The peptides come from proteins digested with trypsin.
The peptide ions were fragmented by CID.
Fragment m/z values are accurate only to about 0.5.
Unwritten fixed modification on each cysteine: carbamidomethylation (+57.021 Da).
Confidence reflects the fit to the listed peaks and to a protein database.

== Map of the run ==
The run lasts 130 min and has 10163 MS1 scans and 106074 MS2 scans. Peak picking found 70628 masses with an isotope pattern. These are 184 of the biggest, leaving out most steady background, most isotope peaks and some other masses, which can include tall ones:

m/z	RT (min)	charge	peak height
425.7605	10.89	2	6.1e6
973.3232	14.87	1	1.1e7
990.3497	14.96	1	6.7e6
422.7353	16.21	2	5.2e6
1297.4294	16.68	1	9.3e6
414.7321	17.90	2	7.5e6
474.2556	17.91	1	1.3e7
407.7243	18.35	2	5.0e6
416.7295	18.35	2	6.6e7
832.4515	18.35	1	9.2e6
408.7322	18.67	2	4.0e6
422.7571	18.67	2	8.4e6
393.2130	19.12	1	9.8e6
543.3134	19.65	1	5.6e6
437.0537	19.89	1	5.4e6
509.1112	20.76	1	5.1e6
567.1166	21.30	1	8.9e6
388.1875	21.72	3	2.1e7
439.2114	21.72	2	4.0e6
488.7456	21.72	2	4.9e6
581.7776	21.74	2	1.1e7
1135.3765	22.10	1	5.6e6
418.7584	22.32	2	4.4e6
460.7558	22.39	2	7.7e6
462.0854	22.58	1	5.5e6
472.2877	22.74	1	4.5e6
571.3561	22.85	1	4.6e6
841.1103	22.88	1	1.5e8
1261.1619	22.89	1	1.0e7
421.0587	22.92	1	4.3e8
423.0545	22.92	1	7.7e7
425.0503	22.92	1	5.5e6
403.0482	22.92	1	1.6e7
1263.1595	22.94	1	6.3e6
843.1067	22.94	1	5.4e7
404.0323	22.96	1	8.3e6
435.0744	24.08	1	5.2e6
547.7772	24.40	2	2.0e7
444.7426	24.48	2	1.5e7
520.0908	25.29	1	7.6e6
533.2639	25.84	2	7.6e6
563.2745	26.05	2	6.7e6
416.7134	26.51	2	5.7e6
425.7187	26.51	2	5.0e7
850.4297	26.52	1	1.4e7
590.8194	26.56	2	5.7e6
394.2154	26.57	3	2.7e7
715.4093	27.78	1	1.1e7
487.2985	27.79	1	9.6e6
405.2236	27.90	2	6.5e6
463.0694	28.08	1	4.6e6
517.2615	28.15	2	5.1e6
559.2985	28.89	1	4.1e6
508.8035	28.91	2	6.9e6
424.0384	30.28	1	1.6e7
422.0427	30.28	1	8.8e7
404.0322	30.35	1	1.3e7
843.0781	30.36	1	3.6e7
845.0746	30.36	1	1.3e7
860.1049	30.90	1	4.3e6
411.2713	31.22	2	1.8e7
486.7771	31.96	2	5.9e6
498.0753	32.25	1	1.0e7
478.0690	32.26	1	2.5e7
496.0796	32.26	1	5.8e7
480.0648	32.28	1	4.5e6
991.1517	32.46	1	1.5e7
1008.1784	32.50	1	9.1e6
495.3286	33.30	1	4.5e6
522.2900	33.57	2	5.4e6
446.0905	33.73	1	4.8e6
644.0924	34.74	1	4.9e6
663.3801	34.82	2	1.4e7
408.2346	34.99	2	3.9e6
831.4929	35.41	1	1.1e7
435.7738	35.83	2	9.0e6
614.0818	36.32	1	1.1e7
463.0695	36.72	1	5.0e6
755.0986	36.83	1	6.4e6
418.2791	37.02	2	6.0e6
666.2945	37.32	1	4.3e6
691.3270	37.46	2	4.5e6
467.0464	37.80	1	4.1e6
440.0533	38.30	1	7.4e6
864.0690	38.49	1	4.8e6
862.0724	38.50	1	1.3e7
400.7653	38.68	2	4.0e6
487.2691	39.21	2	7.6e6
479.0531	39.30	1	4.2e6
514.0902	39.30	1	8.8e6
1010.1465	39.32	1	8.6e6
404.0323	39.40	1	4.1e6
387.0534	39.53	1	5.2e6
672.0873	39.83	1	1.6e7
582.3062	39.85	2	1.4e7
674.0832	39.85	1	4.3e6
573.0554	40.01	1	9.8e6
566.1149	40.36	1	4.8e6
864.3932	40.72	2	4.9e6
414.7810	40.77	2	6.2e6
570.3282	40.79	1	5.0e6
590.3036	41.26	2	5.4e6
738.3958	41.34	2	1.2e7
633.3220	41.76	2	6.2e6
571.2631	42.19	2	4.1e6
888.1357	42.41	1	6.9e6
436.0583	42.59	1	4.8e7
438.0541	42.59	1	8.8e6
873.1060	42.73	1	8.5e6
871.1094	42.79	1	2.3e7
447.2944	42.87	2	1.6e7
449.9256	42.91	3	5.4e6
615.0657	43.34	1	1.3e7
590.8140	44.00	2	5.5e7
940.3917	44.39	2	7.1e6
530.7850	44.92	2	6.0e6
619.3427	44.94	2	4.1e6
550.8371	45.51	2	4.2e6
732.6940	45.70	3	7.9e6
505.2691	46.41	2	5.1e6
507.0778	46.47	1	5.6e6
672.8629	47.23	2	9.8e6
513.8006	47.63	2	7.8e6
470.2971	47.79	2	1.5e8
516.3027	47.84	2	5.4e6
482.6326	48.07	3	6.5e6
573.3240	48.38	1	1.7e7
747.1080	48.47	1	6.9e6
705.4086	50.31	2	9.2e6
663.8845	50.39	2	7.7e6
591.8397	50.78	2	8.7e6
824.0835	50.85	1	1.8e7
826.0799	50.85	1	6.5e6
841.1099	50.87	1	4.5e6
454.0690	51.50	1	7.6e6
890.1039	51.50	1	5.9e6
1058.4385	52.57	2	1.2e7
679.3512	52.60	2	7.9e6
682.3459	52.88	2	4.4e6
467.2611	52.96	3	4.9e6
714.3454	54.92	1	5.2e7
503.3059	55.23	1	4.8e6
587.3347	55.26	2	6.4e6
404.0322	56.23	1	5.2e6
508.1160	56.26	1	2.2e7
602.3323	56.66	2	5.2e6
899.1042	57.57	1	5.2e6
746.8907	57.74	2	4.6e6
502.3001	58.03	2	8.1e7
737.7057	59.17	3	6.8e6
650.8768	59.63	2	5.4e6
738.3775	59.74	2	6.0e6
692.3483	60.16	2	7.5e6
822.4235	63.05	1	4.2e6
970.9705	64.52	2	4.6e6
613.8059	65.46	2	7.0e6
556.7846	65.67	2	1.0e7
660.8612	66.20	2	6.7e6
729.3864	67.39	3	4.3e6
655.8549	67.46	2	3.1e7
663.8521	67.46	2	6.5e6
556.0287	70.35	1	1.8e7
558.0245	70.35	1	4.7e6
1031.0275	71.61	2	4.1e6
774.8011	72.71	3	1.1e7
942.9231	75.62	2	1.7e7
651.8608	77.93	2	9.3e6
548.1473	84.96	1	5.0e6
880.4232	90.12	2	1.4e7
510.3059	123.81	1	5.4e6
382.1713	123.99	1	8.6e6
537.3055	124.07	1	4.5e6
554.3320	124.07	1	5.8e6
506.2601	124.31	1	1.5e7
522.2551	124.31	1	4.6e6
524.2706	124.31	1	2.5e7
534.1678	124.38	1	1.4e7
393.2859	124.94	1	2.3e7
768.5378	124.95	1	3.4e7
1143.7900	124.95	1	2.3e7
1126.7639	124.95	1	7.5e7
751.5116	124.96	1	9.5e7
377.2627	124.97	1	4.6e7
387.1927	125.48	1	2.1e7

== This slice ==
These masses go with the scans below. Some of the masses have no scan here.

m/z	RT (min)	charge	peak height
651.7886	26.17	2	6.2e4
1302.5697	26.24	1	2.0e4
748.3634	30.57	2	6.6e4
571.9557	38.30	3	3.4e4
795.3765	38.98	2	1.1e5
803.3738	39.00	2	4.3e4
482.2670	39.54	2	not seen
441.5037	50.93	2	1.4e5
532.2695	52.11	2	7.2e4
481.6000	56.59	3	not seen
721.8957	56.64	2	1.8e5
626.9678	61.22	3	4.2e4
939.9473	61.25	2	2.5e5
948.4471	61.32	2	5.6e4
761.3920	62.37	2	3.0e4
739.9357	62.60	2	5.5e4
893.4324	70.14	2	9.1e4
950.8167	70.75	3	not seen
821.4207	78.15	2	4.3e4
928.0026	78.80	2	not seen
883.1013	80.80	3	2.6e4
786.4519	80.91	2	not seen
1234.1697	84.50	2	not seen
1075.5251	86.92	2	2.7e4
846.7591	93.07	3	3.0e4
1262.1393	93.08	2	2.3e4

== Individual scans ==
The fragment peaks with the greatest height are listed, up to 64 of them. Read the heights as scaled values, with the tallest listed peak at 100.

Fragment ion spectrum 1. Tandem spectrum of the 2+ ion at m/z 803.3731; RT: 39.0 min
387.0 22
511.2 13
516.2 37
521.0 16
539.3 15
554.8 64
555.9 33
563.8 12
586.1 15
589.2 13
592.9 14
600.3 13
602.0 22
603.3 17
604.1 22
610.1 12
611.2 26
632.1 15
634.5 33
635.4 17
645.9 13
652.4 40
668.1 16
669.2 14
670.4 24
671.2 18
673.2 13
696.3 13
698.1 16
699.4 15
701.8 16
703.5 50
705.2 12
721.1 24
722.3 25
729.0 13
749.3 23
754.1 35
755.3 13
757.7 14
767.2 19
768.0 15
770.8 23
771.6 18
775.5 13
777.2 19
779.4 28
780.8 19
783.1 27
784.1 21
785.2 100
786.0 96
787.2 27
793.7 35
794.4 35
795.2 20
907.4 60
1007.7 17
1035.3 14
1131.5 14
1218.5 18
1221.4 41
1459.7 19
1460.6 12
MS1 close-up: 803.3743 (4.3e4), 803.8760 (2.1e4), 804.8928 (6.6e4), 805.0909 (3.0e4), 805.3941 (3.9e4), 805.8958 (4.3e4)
Proposed sequence: AEALGEQGM[+15.9949]VEEAQK (confidence 99%)
Identified fragments: 604.1 y5, 907.4 y8, 1035.3 y9, 1221.4 y11, 611.2 y11(2+), 668.1 y12(2+), 699.4 b7, 1131.5 b11, 1459.7 b14, 586.1 y5-18, 703.5 y6 or y13(2+), 794.4 precursor-18(2+), 1460.6 b14+i

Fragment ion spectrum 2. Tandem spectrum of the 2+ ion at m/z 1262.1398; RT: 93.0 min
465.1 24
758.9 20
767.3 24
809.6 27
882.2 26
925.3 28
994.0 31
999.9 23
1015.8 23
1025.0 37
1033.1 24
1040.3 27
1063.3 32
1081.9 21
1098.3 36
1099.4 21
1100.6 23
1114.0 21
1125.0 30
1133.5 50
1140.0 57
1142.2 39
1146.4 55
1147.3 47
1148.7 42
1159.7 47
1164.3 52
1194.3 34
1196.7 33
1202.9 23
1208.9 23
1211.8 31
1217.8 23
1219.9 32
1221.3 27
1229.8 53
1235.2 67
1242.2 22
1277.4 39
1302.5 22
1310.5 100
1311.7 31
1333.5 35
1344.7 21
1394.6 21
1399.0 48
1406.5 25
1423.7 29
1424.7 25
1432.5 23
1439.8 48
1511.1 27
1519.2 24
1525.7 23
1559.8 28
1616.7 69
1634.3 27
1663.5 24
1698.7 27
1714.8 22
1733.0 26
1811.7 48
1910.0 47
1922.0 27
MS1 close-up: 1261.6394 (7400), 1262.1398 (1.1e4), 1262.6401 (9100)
Proposed sequence: EGVITIVDGNTLYNELEVVEGMK selected as M+1 (confidence 75%) or EGVITIVDGNTLYN[+0.9840]ELEVVEGMK (confidence 5%) or none of these (confidence 20%)
A deamidated peptide is hard to tell from a heavier isotope of the unmodified one.
Identified fragments, assuming the first: 1310.5 y11, 1423.7 y12, 1910.0 y17, 1714.8 b16-17, 1311.7 y11+i, 1424.7 y12+i

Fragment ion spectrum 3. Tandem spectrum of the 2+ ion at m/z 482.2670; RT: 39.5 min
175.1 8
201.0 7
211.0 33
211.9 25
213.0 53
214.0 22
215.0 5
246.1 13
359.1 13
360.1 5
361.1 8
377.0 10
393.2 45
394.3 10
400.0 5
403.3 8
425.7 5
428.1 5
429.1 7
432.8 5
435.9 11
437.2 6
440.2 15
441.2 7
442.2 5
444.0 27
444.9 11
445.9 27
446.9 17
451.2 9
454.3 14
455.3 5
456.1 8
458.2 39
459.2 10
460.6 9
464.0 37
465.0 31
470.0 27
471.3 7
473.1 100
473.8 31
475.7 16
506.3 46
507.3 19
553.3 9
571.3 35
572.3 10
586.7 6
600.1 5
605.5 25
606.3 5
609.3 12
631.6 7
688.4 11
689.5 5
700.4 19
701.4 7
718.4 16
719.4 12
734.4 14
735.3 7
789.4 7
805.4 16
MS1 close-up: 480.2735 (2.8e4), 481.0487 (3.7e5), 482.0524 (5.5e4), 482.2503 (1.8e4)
Proposed sequence: GTAEVIFAR (confidence 99%)
Identified fragments: 175.1 y1, 246.1 y2, 393.2 y3, 506.3 y4, 605.5 y5, 734.4 y6, 805.4 y7, 403.3 y7(2+), 359.1 b4, 458.2 b5, 571.3 b6, 718.4 b7, 789.4 b8, 440.2 b5-18, 553.3 b6-18, 700.4 b7-18, 473.1 precursor-18(2+), 394.3 y3+i, 459.2 b5+i, 507.3 y4+i, 572.3 b6+i, 606.3 y5+i, 701.4 b7-18+i, 735.3 y6+i

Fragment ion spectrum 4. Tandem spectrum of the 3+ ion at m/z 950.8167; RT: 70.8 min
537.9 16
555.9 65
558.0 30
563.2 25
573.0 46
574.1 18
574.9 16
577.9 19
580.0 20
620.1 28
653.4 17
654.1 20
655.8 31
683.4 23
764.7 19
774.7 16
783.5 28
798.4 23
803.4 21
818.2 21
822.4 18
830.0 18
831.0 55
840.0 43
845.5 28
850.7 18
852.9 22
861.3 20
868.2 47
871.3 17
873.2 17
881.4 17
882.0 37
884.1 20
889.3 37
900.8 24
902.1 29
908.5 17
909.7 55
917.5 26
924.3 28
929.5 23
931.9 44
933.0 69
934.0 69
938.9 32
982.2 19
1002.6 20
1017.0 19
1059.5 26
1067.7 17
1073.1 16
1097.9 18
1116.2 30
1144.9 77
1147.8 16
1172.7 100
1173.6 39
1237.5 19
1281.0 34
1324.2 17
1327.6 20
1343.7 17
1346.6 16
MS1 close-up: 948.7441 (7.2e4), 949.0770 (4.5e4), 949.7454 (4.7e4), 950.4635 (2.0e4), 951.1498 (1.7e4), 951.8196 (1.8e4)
Proposed sequence: TVLGDHGGGAGGSLWEALPSVAVVGGQSSGK (confidence 90%)
Identified fragments: 563.2 y6, 620.1 y7, 818.2 y9, 889.3 y10, 1172.7 y13, 683.4 b15(2+), 783.5 b17(2+), 840.0 b18(2+), 931.9 b20(2+), 1017.0 b22(2+), 1116.2 b24(2+), 1144.9 b25(2+), 1237.5 b27(2+), 1281.0 b28(2+), 1324.2 b29(2+), 871.3 y10-18, 831.0 b18-18(2+), 1343.7 b30-18(2+), 1173.6 y13+i

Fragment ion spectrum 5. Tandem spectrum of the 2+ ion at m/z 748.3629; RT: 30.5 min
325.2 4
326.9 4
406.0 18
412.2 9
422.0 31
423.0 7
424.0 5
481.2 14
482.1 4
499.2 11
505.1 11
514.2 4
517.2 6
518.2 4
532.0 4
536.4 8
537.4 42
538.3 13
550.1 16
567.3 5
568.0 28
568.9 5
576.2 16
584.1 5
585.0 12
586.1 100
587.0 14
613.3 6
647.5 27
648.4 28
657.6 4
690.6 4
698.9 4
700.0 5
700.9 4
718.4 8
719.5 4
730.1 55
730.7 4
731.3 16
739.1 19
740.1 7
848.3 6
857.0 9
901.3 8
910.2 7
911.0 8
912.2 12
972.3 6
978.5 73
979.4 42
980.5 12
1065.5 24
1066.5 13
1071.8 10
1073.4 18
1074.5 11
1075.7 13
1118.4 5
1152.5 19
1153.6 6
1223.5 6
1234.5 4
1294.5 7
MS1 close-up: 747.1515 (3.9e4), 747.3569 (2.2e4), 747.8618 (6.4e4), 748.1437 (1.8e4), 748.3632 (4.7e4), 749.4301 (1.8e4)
Proposed sequence: TVAASSPYAAAQDSR selected as M+1 (confidence 99%)
Identified fragments: 505.1 y4, 576.2 y5, 718.4 y7, 978.5 y9, 1065.5 y10, 1152.5 y11, 1223.5 y12, 1294.5 y13, 517.2 b6, 848.3 b9, 1118.4 b12, 325.2 b4-18, 412.2 b5-18, 499.2 b6-18, 901.3 b10-18, 739.1 precursor-18(2+), 719.5 y7+i, 979.4 y9+i, 1066.5 y10+i, 1153.6 y11+i

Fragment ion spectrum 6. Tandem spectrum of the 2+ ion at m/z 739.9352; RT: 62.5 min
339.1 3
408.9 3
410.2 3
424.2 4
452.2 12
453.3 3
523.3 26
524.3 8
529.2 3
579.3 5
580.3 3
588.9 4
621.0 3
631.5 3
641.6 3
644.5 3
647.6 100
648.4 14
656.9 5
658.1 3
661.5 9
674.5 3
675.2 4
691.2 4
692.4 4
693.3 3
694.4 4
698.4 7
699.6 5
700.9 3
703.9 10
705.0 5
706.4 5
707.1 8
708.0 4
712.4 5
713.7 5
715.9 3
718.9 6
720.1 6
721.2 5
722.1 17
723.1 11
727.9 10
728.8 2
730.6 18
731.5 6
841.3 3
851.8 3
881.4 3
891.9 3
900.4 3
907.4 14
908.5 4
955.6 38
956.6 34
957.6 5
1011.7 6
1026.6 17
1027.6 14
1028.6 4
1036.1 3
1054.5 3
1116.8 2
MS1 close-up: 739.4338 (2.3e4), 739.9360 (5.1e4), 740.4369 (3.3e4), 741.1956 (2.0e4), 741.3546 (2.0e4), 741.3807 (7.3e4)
Proposed sequence: ALPAVAPLPALTESK selected as M+1 (confidence 30%) or none of these (confidence 70%)
Identified fragments: 648.4 y6, 955.6 y9, 1026.6 y10, 647.6 y13(2+), 703.9 y14(2+), 452.2 b5, 523.3 b6, 424.2 a5, 730.6 precursor-18(2+), 453.3 b5+i, 524.3 b6+i, 1027.6 y10+i

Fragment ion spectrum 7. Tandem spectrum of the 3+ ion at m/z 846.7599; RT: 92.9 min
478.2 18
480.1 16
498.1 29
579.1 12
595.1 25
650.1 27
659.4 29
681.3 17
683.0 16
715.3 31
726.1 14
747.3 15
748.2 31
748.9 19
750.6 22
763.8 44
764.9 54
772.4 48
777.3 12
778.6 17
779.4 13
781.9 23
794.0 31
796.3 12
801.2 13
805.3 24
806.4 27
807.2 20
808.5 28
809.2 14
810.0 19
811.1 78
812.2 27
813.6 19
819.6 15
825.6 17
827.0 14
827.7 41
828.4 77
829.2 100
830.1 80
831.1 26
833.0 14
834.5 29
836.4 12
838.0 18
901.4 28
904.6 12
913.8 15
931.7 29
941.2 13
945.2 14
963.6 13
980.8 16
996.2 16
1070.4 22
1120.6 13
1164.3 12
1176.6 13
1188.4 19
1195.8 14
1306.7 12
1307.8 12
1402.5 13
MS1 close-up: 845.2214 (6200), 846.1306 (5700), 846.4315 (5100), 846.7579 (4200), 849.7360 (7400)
Proposed sequence: EGVITIVDGNTLYNELEVVEGM[+15.9949]K (confidence 90%)
Identified fragments: 480.1 y4, 963.6 y17(2+), 1070.4 y19(2+), 1176.6 y21(2+), 810.0 b15(2+), 980.8 b18(2+), 827.7 y14(2+) or b8

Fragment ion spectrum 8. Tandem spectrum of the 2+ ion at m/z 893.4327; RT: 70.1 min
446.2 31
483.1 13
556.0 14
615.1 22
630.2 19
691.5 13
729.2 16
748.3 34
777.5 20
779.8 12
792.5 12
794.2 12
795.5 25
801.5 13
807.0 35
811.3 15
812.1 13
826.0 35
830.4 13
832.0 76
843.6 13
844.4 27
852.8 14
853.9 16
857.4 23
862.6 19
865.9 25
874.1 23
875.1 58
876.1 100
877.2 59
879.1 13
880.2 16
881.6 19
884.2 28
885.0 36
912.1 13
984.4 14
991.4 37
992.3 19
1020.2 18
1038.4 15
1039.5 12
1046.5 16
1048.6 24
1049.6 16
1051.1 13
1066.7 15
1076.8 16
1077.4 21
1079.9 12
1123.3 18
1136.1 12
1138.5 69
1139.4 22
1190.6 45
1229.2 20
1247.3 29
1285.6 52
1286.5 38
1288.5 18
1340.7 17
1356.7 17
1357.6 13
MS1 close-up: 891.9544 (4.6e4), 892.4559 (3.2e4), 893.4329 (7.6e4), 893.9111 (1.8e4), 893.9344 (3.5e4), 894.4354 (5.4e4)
Proposed sequence: SGLATAFFNEGNMSLAR (confidence 99%)
Identified fragments: 446.2 y4, 691.5 y6, 748.3 y7, 991.4 y9, 1138.5 y10, 1285.6 y11, 1356.7 y12, 1038.4 b10, 1340.7 b13, 483.1 b6-18, 630.2 b7-18, 1077.4 b11-18, 992.3 y9+i, 1039.5 b10+i, 1139.4 y10+i, 1286.5 y11+i, 1357.6 y12+i

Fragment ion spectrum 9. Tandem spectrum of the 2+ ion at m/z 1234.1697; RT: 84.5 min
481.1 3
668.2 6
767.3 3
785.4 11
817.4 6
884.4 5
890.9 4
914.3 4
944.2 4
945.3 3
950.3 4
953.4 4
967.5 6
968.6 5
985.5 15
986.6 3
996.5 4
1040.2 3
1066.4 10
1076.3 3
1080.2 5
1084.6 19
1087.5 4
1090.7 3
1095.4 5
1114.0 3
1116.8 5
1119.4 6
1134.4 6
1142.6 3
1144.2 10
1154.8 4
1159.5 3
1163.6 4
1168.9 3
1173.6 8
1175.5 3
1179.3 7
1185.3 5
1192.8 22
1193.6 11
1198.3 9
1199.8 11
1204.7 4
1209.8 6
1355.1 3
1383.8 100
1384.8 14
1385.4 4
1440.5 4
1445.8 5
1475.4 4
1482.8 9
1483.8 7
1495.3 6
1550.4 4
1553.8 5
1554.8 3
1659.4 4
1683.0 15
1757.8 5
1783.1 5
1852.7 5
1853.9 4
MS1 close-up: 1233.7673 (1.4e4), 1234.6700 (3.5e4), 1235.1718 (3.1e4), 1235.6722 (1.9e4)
Proposed sequence: SITDVVAVEAVPLDQIDQSLVQK (confidence 90%)
Identified fragments: 817.4 y7, 1173.6 y10, 1383.8 y12, 1482.8 y13, 1553.8 y14, 1683.0 y15, 785.4 b8, 985.5 b10, 1084.6 b11, 967.5 b10-18, 1066.4 b11-18, 1163.6 b12-18, 968.6 b10-18+i, 986.6 b10+i, 1384.8 y12+i, 1483.8 y13+i, 1554.8 y14+i

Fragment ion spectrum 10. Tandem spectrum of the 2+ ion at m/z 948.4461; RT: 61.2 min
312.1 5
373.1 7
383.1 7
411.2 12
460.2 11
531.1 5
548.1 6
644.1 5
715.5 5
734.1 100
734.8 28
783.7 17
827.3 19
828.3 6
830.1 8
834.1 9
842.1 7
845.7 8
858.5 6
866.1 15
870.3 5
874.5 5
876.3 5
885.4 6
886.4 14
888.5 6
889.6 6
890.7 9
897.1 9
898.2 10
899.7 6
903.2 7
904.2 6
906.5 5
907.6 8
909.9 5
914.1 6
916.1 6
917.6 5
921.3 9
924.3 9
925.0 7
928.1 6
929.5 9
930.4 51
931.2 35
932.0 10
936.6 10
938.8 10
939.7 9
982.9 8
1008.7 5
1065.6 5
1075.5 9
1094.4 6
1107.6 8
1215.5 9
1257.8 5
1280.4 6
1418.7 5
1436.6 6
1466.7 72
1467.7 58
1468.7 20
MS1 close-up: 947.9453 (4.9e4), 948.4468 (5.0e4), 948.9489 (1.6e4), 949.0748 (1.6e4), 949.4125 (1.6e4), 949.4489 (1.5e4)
Proposed sequence: LESVPDM[+15.9949]NYDALASTPR selected as M+1 (confidence 98%)
Identified fragments: 373.1 y3, 460.2 y4, 531.1 y5, 715.5 y7, 1107.6 y10, 1466.7 y13, 734.1 y13(2+), 783.7 y14(2+), 827.3 y15(2+), 1065.6 b9, 312.1 b3-18, 411.2 b4-18, 885.4 b8-17, 1418.7 b13-17, 938.8 precursor-18(2+), 1467.7 y13+i

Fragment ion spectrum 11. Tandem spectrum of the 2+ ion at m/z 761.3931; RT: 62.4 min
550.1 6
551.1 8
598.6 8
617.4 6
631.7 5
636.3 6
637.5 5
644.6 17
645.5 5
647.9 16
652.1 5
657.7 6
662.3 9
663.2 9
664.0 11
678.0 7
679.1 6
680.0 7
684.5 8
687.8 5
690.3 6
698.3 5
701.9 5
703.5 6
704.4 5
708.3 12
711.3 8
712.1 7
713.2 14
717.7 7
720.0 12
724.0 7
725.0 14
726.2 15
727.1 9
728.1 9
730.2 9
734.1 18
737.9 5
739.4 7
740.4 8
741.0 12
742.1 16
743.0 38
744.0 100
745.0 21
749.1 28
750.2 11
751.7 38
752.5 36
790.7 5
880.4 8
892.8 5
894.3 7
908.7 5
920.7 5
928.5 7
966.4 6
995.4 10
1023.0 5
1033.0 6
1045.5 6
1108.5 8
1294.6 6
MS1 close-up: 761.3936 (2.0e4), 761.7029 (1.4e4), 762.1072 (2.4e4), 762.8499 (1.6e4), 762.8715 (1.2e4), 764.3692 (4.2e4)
Proposed sequence: NISVLTEEFNEVK (confidence 70%) or none of these (confidence 30%)
Identified fragments: 636.3 y5, 995.4 y8, 1108.5 y9, 1294.6 y11, 647.9 y11(2+), 739.4 b7-18, 740.4 b7-17

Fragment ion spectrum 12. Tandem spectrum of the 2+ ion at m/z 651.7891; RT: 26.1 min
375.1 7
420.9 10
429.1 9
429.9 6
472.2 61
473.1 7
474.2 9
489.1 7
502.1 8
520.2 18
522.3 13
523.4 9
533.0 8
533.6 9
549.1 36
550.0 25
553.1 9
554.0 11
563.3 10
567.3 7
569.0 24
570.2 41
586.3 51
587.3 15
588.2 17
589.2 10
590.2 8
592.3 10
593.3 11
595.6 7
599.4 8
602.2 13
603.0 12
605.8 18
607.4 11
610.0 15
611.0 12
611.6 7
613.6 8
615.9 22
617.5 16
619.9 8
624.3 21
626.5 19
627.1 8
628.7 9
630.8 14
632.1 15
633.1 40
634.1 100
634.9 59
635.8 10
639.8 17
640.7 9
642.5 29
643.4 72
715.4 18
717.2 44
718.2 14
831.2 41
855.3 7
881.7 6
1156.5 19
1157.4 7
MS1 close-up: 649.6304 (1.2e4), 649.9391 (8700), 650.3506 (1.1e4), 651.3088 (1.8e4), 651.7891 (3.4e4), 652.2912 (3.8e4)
Proposed sequence: [-17.0265]-QQYNAENPNNK (confidence 95%)
Identified fragments: 472.2 y4, 586.3 y5, 715.4 y6, 588.2 b5, 717.2 b6, 831.2 b7, 1156.5 b10, 570.2 b5-18, 489.1 a4, 473.1 y4+i, 587.3 y5+i, 718.2 b6+i, 1157.4 b10+i

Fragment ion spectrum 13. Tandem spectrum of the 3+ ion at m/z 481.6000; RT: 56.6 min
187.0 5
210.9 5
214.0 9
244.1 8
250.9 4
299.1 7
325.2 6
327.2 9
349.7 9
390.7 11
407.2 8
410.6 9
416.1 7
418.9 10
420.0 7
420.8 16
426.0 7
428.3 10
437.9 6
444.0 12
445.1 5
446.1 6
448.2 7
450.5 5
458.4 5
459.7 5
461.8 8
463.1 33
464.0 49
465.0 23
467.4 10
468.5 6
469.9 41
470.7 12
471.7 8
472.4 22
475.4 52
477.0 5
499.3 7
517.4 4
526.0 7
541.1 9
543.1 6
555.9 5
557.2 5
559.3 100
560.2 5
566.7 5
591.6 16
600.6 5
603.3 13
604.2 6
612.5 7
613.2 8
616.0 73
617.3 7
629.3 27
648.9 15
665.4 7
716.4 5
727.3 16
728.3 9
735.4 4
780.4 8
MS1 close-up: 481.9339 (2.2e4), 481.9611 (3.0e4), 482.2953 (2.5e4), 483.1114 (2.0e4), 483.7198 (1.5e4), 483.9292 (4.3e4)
Proposed sequence: NEAILADLQTQVK (confidence 99%)
Identified fragments: 475.4 y4, 603.3 y5, 716.4 y6, 244.1 b2, 428.3 b4, 541.1 b5, 727.3 b7, 420.8 b8(2+), 648.9 b12(2+), 349.7 y6-18(2+), 604.2 y5+i, 728.3 b7+i

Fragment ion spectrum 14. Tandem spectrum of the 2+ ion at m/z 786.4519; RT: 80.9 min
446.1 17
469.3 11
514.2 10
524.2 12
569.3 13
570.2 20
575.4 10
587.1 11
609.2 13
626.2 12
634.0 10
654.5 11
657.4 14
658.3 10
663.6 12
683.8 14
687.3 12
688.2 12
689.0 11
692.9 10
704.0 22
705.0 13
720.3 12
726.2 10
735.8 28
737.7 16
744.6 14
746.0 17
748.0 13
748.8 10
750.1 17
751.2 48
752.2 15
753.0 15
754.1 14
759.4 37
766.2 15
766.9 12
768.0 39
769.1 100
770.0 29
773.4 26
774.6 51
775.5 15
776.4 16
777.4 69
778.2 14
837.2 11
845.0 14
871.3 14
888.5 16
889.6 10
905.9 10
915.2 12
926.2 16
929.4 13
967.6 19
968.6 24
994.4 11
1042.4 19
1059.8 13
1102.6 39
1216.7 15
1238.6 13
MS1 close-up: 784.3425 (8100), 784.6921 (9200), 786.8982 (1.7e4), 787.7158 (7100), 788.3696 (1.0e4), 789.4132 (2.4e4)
Proposed sequence: ILEITLDDLVIGEK selected as M+1 (confidence 98%)
Identified fragments: 446.1 y4, 773.4 y7, 888.5 y8, 1102.6 y10, 469.3 b4, 570.2 b5, 1238.6 b11, 777.4 precursor-18(2+), 889.6 y8+i

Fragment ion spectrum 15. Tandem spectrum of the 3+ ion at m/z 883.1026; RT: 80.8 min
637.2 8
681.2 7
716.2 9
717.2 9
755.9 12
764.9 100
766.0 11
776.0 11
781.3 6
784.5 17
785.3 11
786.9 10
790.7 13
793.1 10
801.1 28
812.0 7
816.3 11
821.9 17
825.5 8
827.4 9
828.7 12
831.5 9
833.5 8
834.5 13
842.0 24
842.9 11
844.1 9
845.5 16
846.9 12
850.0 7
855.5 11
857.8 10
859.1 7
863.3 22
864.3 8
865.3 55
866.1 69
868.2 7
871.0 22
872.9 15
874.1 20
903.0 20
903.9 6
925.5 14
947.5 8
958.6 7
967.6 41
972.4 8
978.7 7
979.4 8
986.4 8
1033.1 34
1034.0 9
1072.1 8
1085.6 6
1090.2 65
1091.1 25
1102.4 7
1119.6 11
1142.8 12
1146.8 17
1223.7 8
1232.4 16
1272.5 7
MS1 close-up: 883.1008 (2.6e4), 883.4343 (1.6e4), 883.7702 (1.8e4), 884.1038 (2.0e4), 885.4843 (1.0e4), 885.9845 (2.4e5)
Proposed sequence: IAGNLNMEYLPMGGSIHMIEESLK (confidence 90%)
Identified fragments: 986.4 y8, 903.0 y16(2+), 967.6 y17(2+), 1033.1 y18(2+), 1090.2 y19(2+), 1146.8 y20(2+), 1232.4 y22(2+), 1119.6 b10, 958.6 y17-18(2+), 825.5 b8-18, 1102.4 b10-17, 764.9 y14(2+) or y20(3+), 821.9 y15(2+) or y22(3+), 831.5 b16(2+) or y7-18

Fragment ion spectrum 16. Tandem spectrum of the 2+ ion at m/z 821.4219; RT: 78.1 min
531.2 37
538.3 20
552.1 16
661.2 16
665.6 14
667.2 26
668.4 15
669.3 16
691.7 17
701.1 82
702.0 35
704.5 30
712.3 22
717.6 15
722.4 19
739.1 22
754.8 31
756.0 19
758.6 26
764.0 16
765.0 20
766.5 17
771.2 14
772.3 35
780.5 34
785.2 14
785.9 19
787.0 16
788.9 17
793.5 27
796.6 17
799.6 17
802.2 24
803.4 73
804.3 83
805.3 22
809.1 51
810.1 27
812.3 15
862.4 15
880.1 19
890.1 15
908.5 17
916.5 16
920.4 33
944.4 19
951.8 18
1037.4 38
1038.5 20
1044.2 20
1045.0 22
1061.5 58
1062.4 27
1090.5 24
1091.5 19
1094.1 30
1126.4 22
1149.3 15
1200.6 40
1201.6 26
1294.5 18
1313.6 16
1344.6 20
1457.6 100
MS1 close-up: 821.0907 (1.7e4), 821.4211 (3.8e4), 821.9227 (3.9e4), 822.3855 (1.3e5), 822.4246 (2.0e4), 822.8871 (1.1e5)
Proposed sequence: LSQLYEQIEDYLK (confidence 90%)
Identified fragments: 538.3 y4, 667.2 y5, 780.5 y6, 908.5 y7, 1037.4 y8, 1200.6 y9, 1313.6 y10, 765.0 y12(2+), 862.4 b7, 812.3 precursor-18(2+), 1038.5 y8+i

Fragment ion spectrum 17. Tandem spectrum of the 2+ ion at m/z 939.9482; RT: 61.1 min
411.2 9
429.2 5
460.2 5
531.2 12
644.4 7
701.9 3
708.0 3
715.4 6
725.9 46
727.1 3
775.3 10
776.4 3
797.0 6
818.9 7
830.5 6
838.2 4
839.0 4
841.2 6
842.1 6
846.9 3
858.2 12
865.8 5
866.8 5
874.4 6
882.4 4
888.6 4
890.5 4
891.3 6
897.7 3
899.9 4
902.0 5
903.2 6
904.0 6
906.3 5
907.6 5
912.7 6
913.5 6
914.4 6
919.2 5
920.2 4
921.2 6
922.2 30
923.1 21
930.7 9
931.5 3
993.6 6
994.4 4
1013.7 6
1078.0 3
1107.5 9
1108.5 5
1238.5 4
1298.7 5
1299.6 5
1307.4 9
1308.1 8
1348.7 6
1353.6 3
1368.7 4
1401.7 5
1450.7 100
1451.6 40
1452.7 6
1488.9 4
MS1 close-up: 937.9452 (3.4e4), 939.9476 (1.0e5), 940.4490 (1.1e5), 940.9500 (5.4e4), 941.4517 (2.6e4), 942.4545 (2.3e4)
Proposed sequence: LESVPDMNYDALASTPR (confidence 99%)
Identified fragments: 460.2 y4, 531.2 y5, 644.4 y6, 715.4 y7, 830.5 y8, 993.6 y9, 1107.5 y10, 1238.5 y11, 1353.6 y12, 1450.7 y13, 725.9 y13(2+), 775.3 y14(2+), 429.2 b4, 1348.7 b12, 411.2 b4-18, 1401.7 b13-18, 930.7 precursor-18(2+), 994.4 y9+i, 1108.5 y10+i, 1451.6 y13+i

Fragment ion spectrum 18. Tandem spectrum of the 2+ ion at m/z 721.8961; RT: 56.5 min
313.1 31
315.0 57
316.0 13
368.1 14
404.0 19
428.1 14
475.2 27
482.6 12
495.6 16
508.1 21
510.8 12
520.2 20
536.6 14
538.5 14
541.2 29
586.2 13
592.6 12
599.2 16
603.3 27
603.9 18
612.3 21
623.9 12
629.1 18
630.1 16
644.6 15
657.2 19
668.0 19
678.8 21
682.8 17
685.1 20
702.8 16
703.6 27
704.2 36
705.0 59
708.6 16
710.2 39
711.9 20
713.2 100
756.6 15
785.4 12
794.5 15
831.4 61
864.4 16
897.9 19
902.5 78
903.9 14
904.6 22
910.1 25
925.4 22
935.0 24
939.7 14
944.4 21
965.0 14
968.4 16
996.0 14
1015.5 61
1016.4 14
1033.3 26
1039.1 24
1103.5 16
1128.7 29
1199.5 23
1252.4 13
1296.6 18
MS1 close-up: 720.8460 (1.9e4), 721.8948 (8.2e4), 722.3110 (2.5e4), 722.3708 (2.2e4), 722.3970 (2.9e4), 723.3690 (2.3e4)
Same neutral mass as scan 13, in a different charge state and at about the same time. Shared peaks include that scan's b4, b5, y4 and y5.
Proposed sequence: NEAILADLQTQVK (confidence 99%)
Identified fragments: 475.2 y4, 603.3 y5, 831.4 y7, 902.5 y8, 1015.5 y9, 1128.7 y10, 1199.5 y11, 315.0 b3, 428.1 b4, 541.2 b5, 612.3 b6, 968.4 b9, 1296.6 b12, 710.2 b7-17, 713.2 precursor-18(2+), 1016.4 y9+i

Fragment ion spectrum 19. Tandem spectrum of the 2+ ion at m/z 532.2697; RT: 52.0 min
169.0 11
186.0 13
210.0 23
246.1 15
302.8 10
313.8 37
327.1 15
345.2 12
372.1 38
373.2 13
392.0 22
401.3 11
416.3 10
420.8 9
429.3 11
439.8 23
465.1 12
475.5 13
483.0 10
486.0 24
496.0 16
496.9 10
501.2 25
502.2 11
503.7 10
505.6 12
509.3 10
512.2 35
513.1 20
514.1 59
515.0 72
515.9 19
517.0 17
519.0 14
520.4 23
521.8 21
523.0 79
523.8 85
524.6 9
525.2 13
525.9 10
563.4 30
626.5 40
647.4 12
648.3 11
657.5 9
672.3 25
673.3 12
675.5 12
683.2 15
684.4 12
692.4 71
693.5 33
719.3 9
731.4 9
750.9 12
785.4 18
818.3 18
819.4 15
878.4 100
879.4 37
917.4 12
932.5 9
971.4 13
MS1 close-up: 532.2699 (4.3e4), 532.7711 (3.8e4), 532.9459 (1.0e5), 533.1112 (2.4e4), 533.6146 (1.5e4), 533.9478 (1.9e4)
Proposed sequence: NAWEFAVAR (confidence 99%)
Identified fragments: 246.1 y2, 345.2 y3, 416.3 y4, 563.4 y5, 692.4 y6, 878.4 y7, 439.8 y7(2+), 475.5 y8(2+), 186.0 b2, 372.1 b3, 501.2 b4, 719.3 b6, 818.3 b7, 169.0 b2-17, 523.0 precursor-18(2+), 373.2 b3+i, 502.2 b4+i, 693.5 y6+i, 879.4 y7+i

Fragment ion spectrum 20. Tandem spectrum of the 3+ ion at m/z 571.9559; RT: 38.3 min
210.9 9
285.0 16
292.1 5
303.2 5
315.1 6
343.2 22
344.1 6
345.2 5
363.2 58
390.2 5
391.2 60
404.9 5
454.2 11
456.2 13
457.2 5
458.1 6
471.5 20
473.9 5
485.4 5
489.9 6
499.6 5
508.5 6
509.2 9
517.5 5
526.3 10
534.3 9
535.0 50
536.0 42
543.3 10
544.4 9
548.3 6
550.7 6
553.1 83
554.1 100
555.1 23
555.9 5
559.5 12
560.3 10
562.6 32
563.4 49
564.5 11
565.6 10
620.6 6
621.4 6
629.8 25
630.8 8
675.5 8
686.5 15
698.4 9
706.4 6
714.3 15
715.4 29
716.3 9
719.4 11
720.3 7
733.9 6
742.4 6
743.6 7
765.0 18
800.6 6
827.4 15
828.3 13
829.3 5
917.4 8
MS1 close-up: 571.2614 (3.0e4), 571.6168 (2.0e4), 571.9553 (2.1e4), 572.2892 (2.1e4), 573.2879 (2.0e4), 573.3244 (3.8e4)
Proposed sequence: GGAVEKDDDEEIIPVK (confidence 99%)
Identified fragments: 343.2 y3, 456.2 y4, 698.4 y6, 827.4 y7, 715.4 y12(2+), 765.0 y13(2+), 800.6 y14(2+), 553.1 y15(3+), 285.0 b4, 509.2 b10(2+), 629.8 b12(2+), 686.5 b13(2+)

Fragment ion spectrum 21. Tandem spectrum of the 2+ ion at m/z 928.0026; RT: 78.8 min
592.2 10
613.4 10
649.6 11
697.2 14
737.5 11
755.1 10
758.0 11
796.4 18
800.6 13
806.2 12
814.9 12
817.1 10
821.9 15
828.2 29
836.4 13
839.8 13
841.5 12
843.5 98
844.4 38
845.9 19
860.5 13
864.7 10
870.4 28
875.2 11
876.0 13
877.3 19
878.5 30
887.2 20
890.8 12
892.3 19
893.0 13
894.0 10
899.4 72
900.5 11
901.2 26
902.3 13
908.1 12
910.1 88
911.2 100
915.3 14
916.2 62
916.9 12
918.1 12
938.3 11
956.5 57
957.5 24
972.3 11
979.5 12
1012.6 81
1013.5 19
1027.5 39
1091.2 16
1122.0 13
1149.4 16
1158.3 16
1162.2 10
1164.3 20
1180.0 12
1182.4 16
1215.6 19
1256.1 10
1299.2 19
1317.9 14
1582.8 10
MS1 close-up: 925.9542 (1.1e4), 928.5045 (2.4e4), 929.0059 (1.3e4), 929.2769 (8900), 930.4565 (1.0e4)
Proposed sequence: AVQVLEGMAIPIELTDR (confidence 90%)
Identified fragments: 843.5 y7, 956.5 y8, 1027.5 y9, 1215.6 y11, 899.4 b9, 1012.6 b10, 844.4 y7+i, 900.5 b9+i, 957.5 y8+i, 1013.5 b10+i

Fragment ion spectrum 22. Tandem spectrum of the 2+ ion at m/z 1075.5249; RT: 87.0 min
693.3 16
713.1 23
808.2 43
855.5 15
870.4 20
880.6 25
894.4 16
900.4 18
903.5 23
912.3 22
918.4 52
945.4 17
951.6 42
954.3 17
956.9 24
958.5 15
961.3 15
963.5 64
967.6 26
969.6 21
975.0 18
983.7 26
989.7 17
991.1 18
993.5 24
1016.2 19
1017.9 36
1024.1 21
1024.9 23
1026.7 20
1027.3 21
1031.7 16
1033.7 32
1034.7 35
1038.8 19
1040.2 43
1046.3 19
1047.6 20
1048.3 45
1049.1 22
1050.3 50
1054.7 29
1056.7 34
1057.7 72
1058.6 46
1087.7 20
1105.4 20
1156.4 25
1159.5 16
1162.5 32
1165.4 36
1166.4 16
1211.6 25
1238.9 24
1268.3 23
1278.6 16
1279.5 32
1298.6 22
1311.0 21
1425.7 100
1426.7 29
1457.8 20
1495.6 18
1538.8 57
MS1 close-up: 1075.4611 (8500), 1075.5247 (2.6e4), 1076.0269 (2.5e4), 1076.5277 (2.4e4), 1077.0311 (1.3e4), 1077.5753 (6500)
Proposed sequence: ENAPSIIFIDEIDSLCGTR (confidence 99%)
Identified fragments: 693.3 y6, 808.2 y7, 1050.3 y9, 1165.4 y10, 1278.6 y11, 1425.7 y12, 1538.8 y13, 918.4 y16(2+), 1457.8 b13, 903.5 y8-18, 855.5 b8-17, 967.6 b9-18, 1211.6 b11-18, 1166.4 y10+i, 1426.7 y12+i

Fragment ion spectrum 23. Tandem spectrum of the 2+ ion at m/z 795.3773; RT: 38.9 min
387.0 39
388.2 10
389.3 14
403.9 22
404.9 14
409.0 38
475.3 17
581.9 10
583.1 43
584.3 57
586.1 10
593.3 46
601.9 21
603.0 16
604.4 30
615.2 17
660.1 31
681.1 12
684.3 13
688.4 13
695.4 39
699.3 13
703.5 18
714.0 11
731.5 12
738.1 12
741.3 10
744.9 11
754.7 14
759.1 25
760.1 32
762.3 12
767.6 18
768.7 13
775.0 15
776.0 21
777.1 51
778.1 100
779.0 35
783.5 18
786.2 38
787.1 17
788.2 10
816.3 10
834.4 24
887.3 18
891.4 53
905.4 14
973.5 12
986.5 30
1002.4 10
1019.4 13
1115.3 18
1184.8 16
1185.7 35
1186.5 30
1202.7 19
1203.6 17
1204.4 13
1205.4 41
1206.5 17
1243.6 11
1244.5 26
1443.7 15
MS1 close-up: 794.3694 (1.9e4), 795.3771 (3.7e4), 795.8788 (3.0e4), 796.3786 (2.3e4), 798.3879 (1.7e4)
Relative to scan 1, the neutral mass is about 15.99 Da lighter. Recurring here: scan 1's b7 and y5. Moved by the same mass: scan 1's b11 to 1115.3, b14 to 1443.7, y8 to 891.4, y9 to 1019.4, y11 to 1205.4.
Proposed sequence: AEALGEQGMVEEAQK (confidence 99%)
Identified fragments: 475.3 y4, 604.4 y5, 834.4 y7, 891.4 y8, 1019.4 y9, 1205.4 y11, 660.1 y12(2+), 695.4 y13(2+), 760.1 y14(2+), 699.3 b7, 887.3 b9, 986.5 b10, 1115.3 b11, 1244.5 b12, 1443.7 b14, 1002.4 y9-17, 786.2 precursor-18(2+), 1206.5 y11+i

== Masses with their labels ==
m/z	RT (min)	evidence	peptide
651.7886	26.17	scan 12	[-17.0265]-QQYNAENPNNK
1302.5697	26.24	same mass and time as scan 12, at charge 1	[-17.0265]-QQYNAENPNNK
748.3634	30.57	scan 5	TVAASSPYAAAQDSR selected as M+1
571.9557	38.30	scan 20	GGAVEKDDDEEIIPVK
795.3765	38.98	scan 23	AEALGEQGMVEEAQK
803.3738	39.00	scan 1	AEALGEQGM[+15.9949]VEEAQK
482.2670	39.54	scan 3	GTAEVIFAR
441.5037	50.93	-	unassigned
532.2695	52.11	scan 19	NAWEFAVAR
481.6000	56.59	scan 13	NEAILADLQTQVK
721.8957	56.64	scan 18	NEAILADLQTQVK
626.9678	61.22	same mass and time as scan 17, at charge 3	LESVPDMNYDALASTPR
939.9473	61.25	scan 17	LESVPDMNYDALASTPR
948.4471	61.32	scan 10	LESVPDM[+15.9949]NYDALASTPR selected as M+1
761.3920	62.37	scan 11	NISVLTEEFNEVK (uncertain)
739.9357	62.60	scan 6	ALPAVAPLPALTESK selected as M+1 (only a guess)
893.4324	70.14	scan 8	SGLATAFFNEGNMSLAR
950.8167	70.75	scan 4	TVLGDHGGGAGGSLWEALPSVAVVGGQSSGK
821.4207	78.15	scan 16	LSQLYEQIEDYLK
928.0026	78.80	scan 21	AVQVLEGMAIPIELTDR
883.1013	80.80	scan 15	IAGNLNMEYLPMGGSIHMIEESLK
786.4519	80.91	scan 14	ILEITLDDLVIGEK selected as M+1
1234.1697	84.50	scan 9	SITDVVAVEAVPLDQIDQSLVQK
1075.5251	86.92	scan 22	ENAPSIIFIDEIDSLCGTR
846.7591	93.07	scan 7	EGVITIVDGNTLYNELEVVEGM[+15.9949]K
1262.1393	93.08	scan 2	EGVITIVDGNTLYNELEVVEGMK selected as M+1 (uncertain)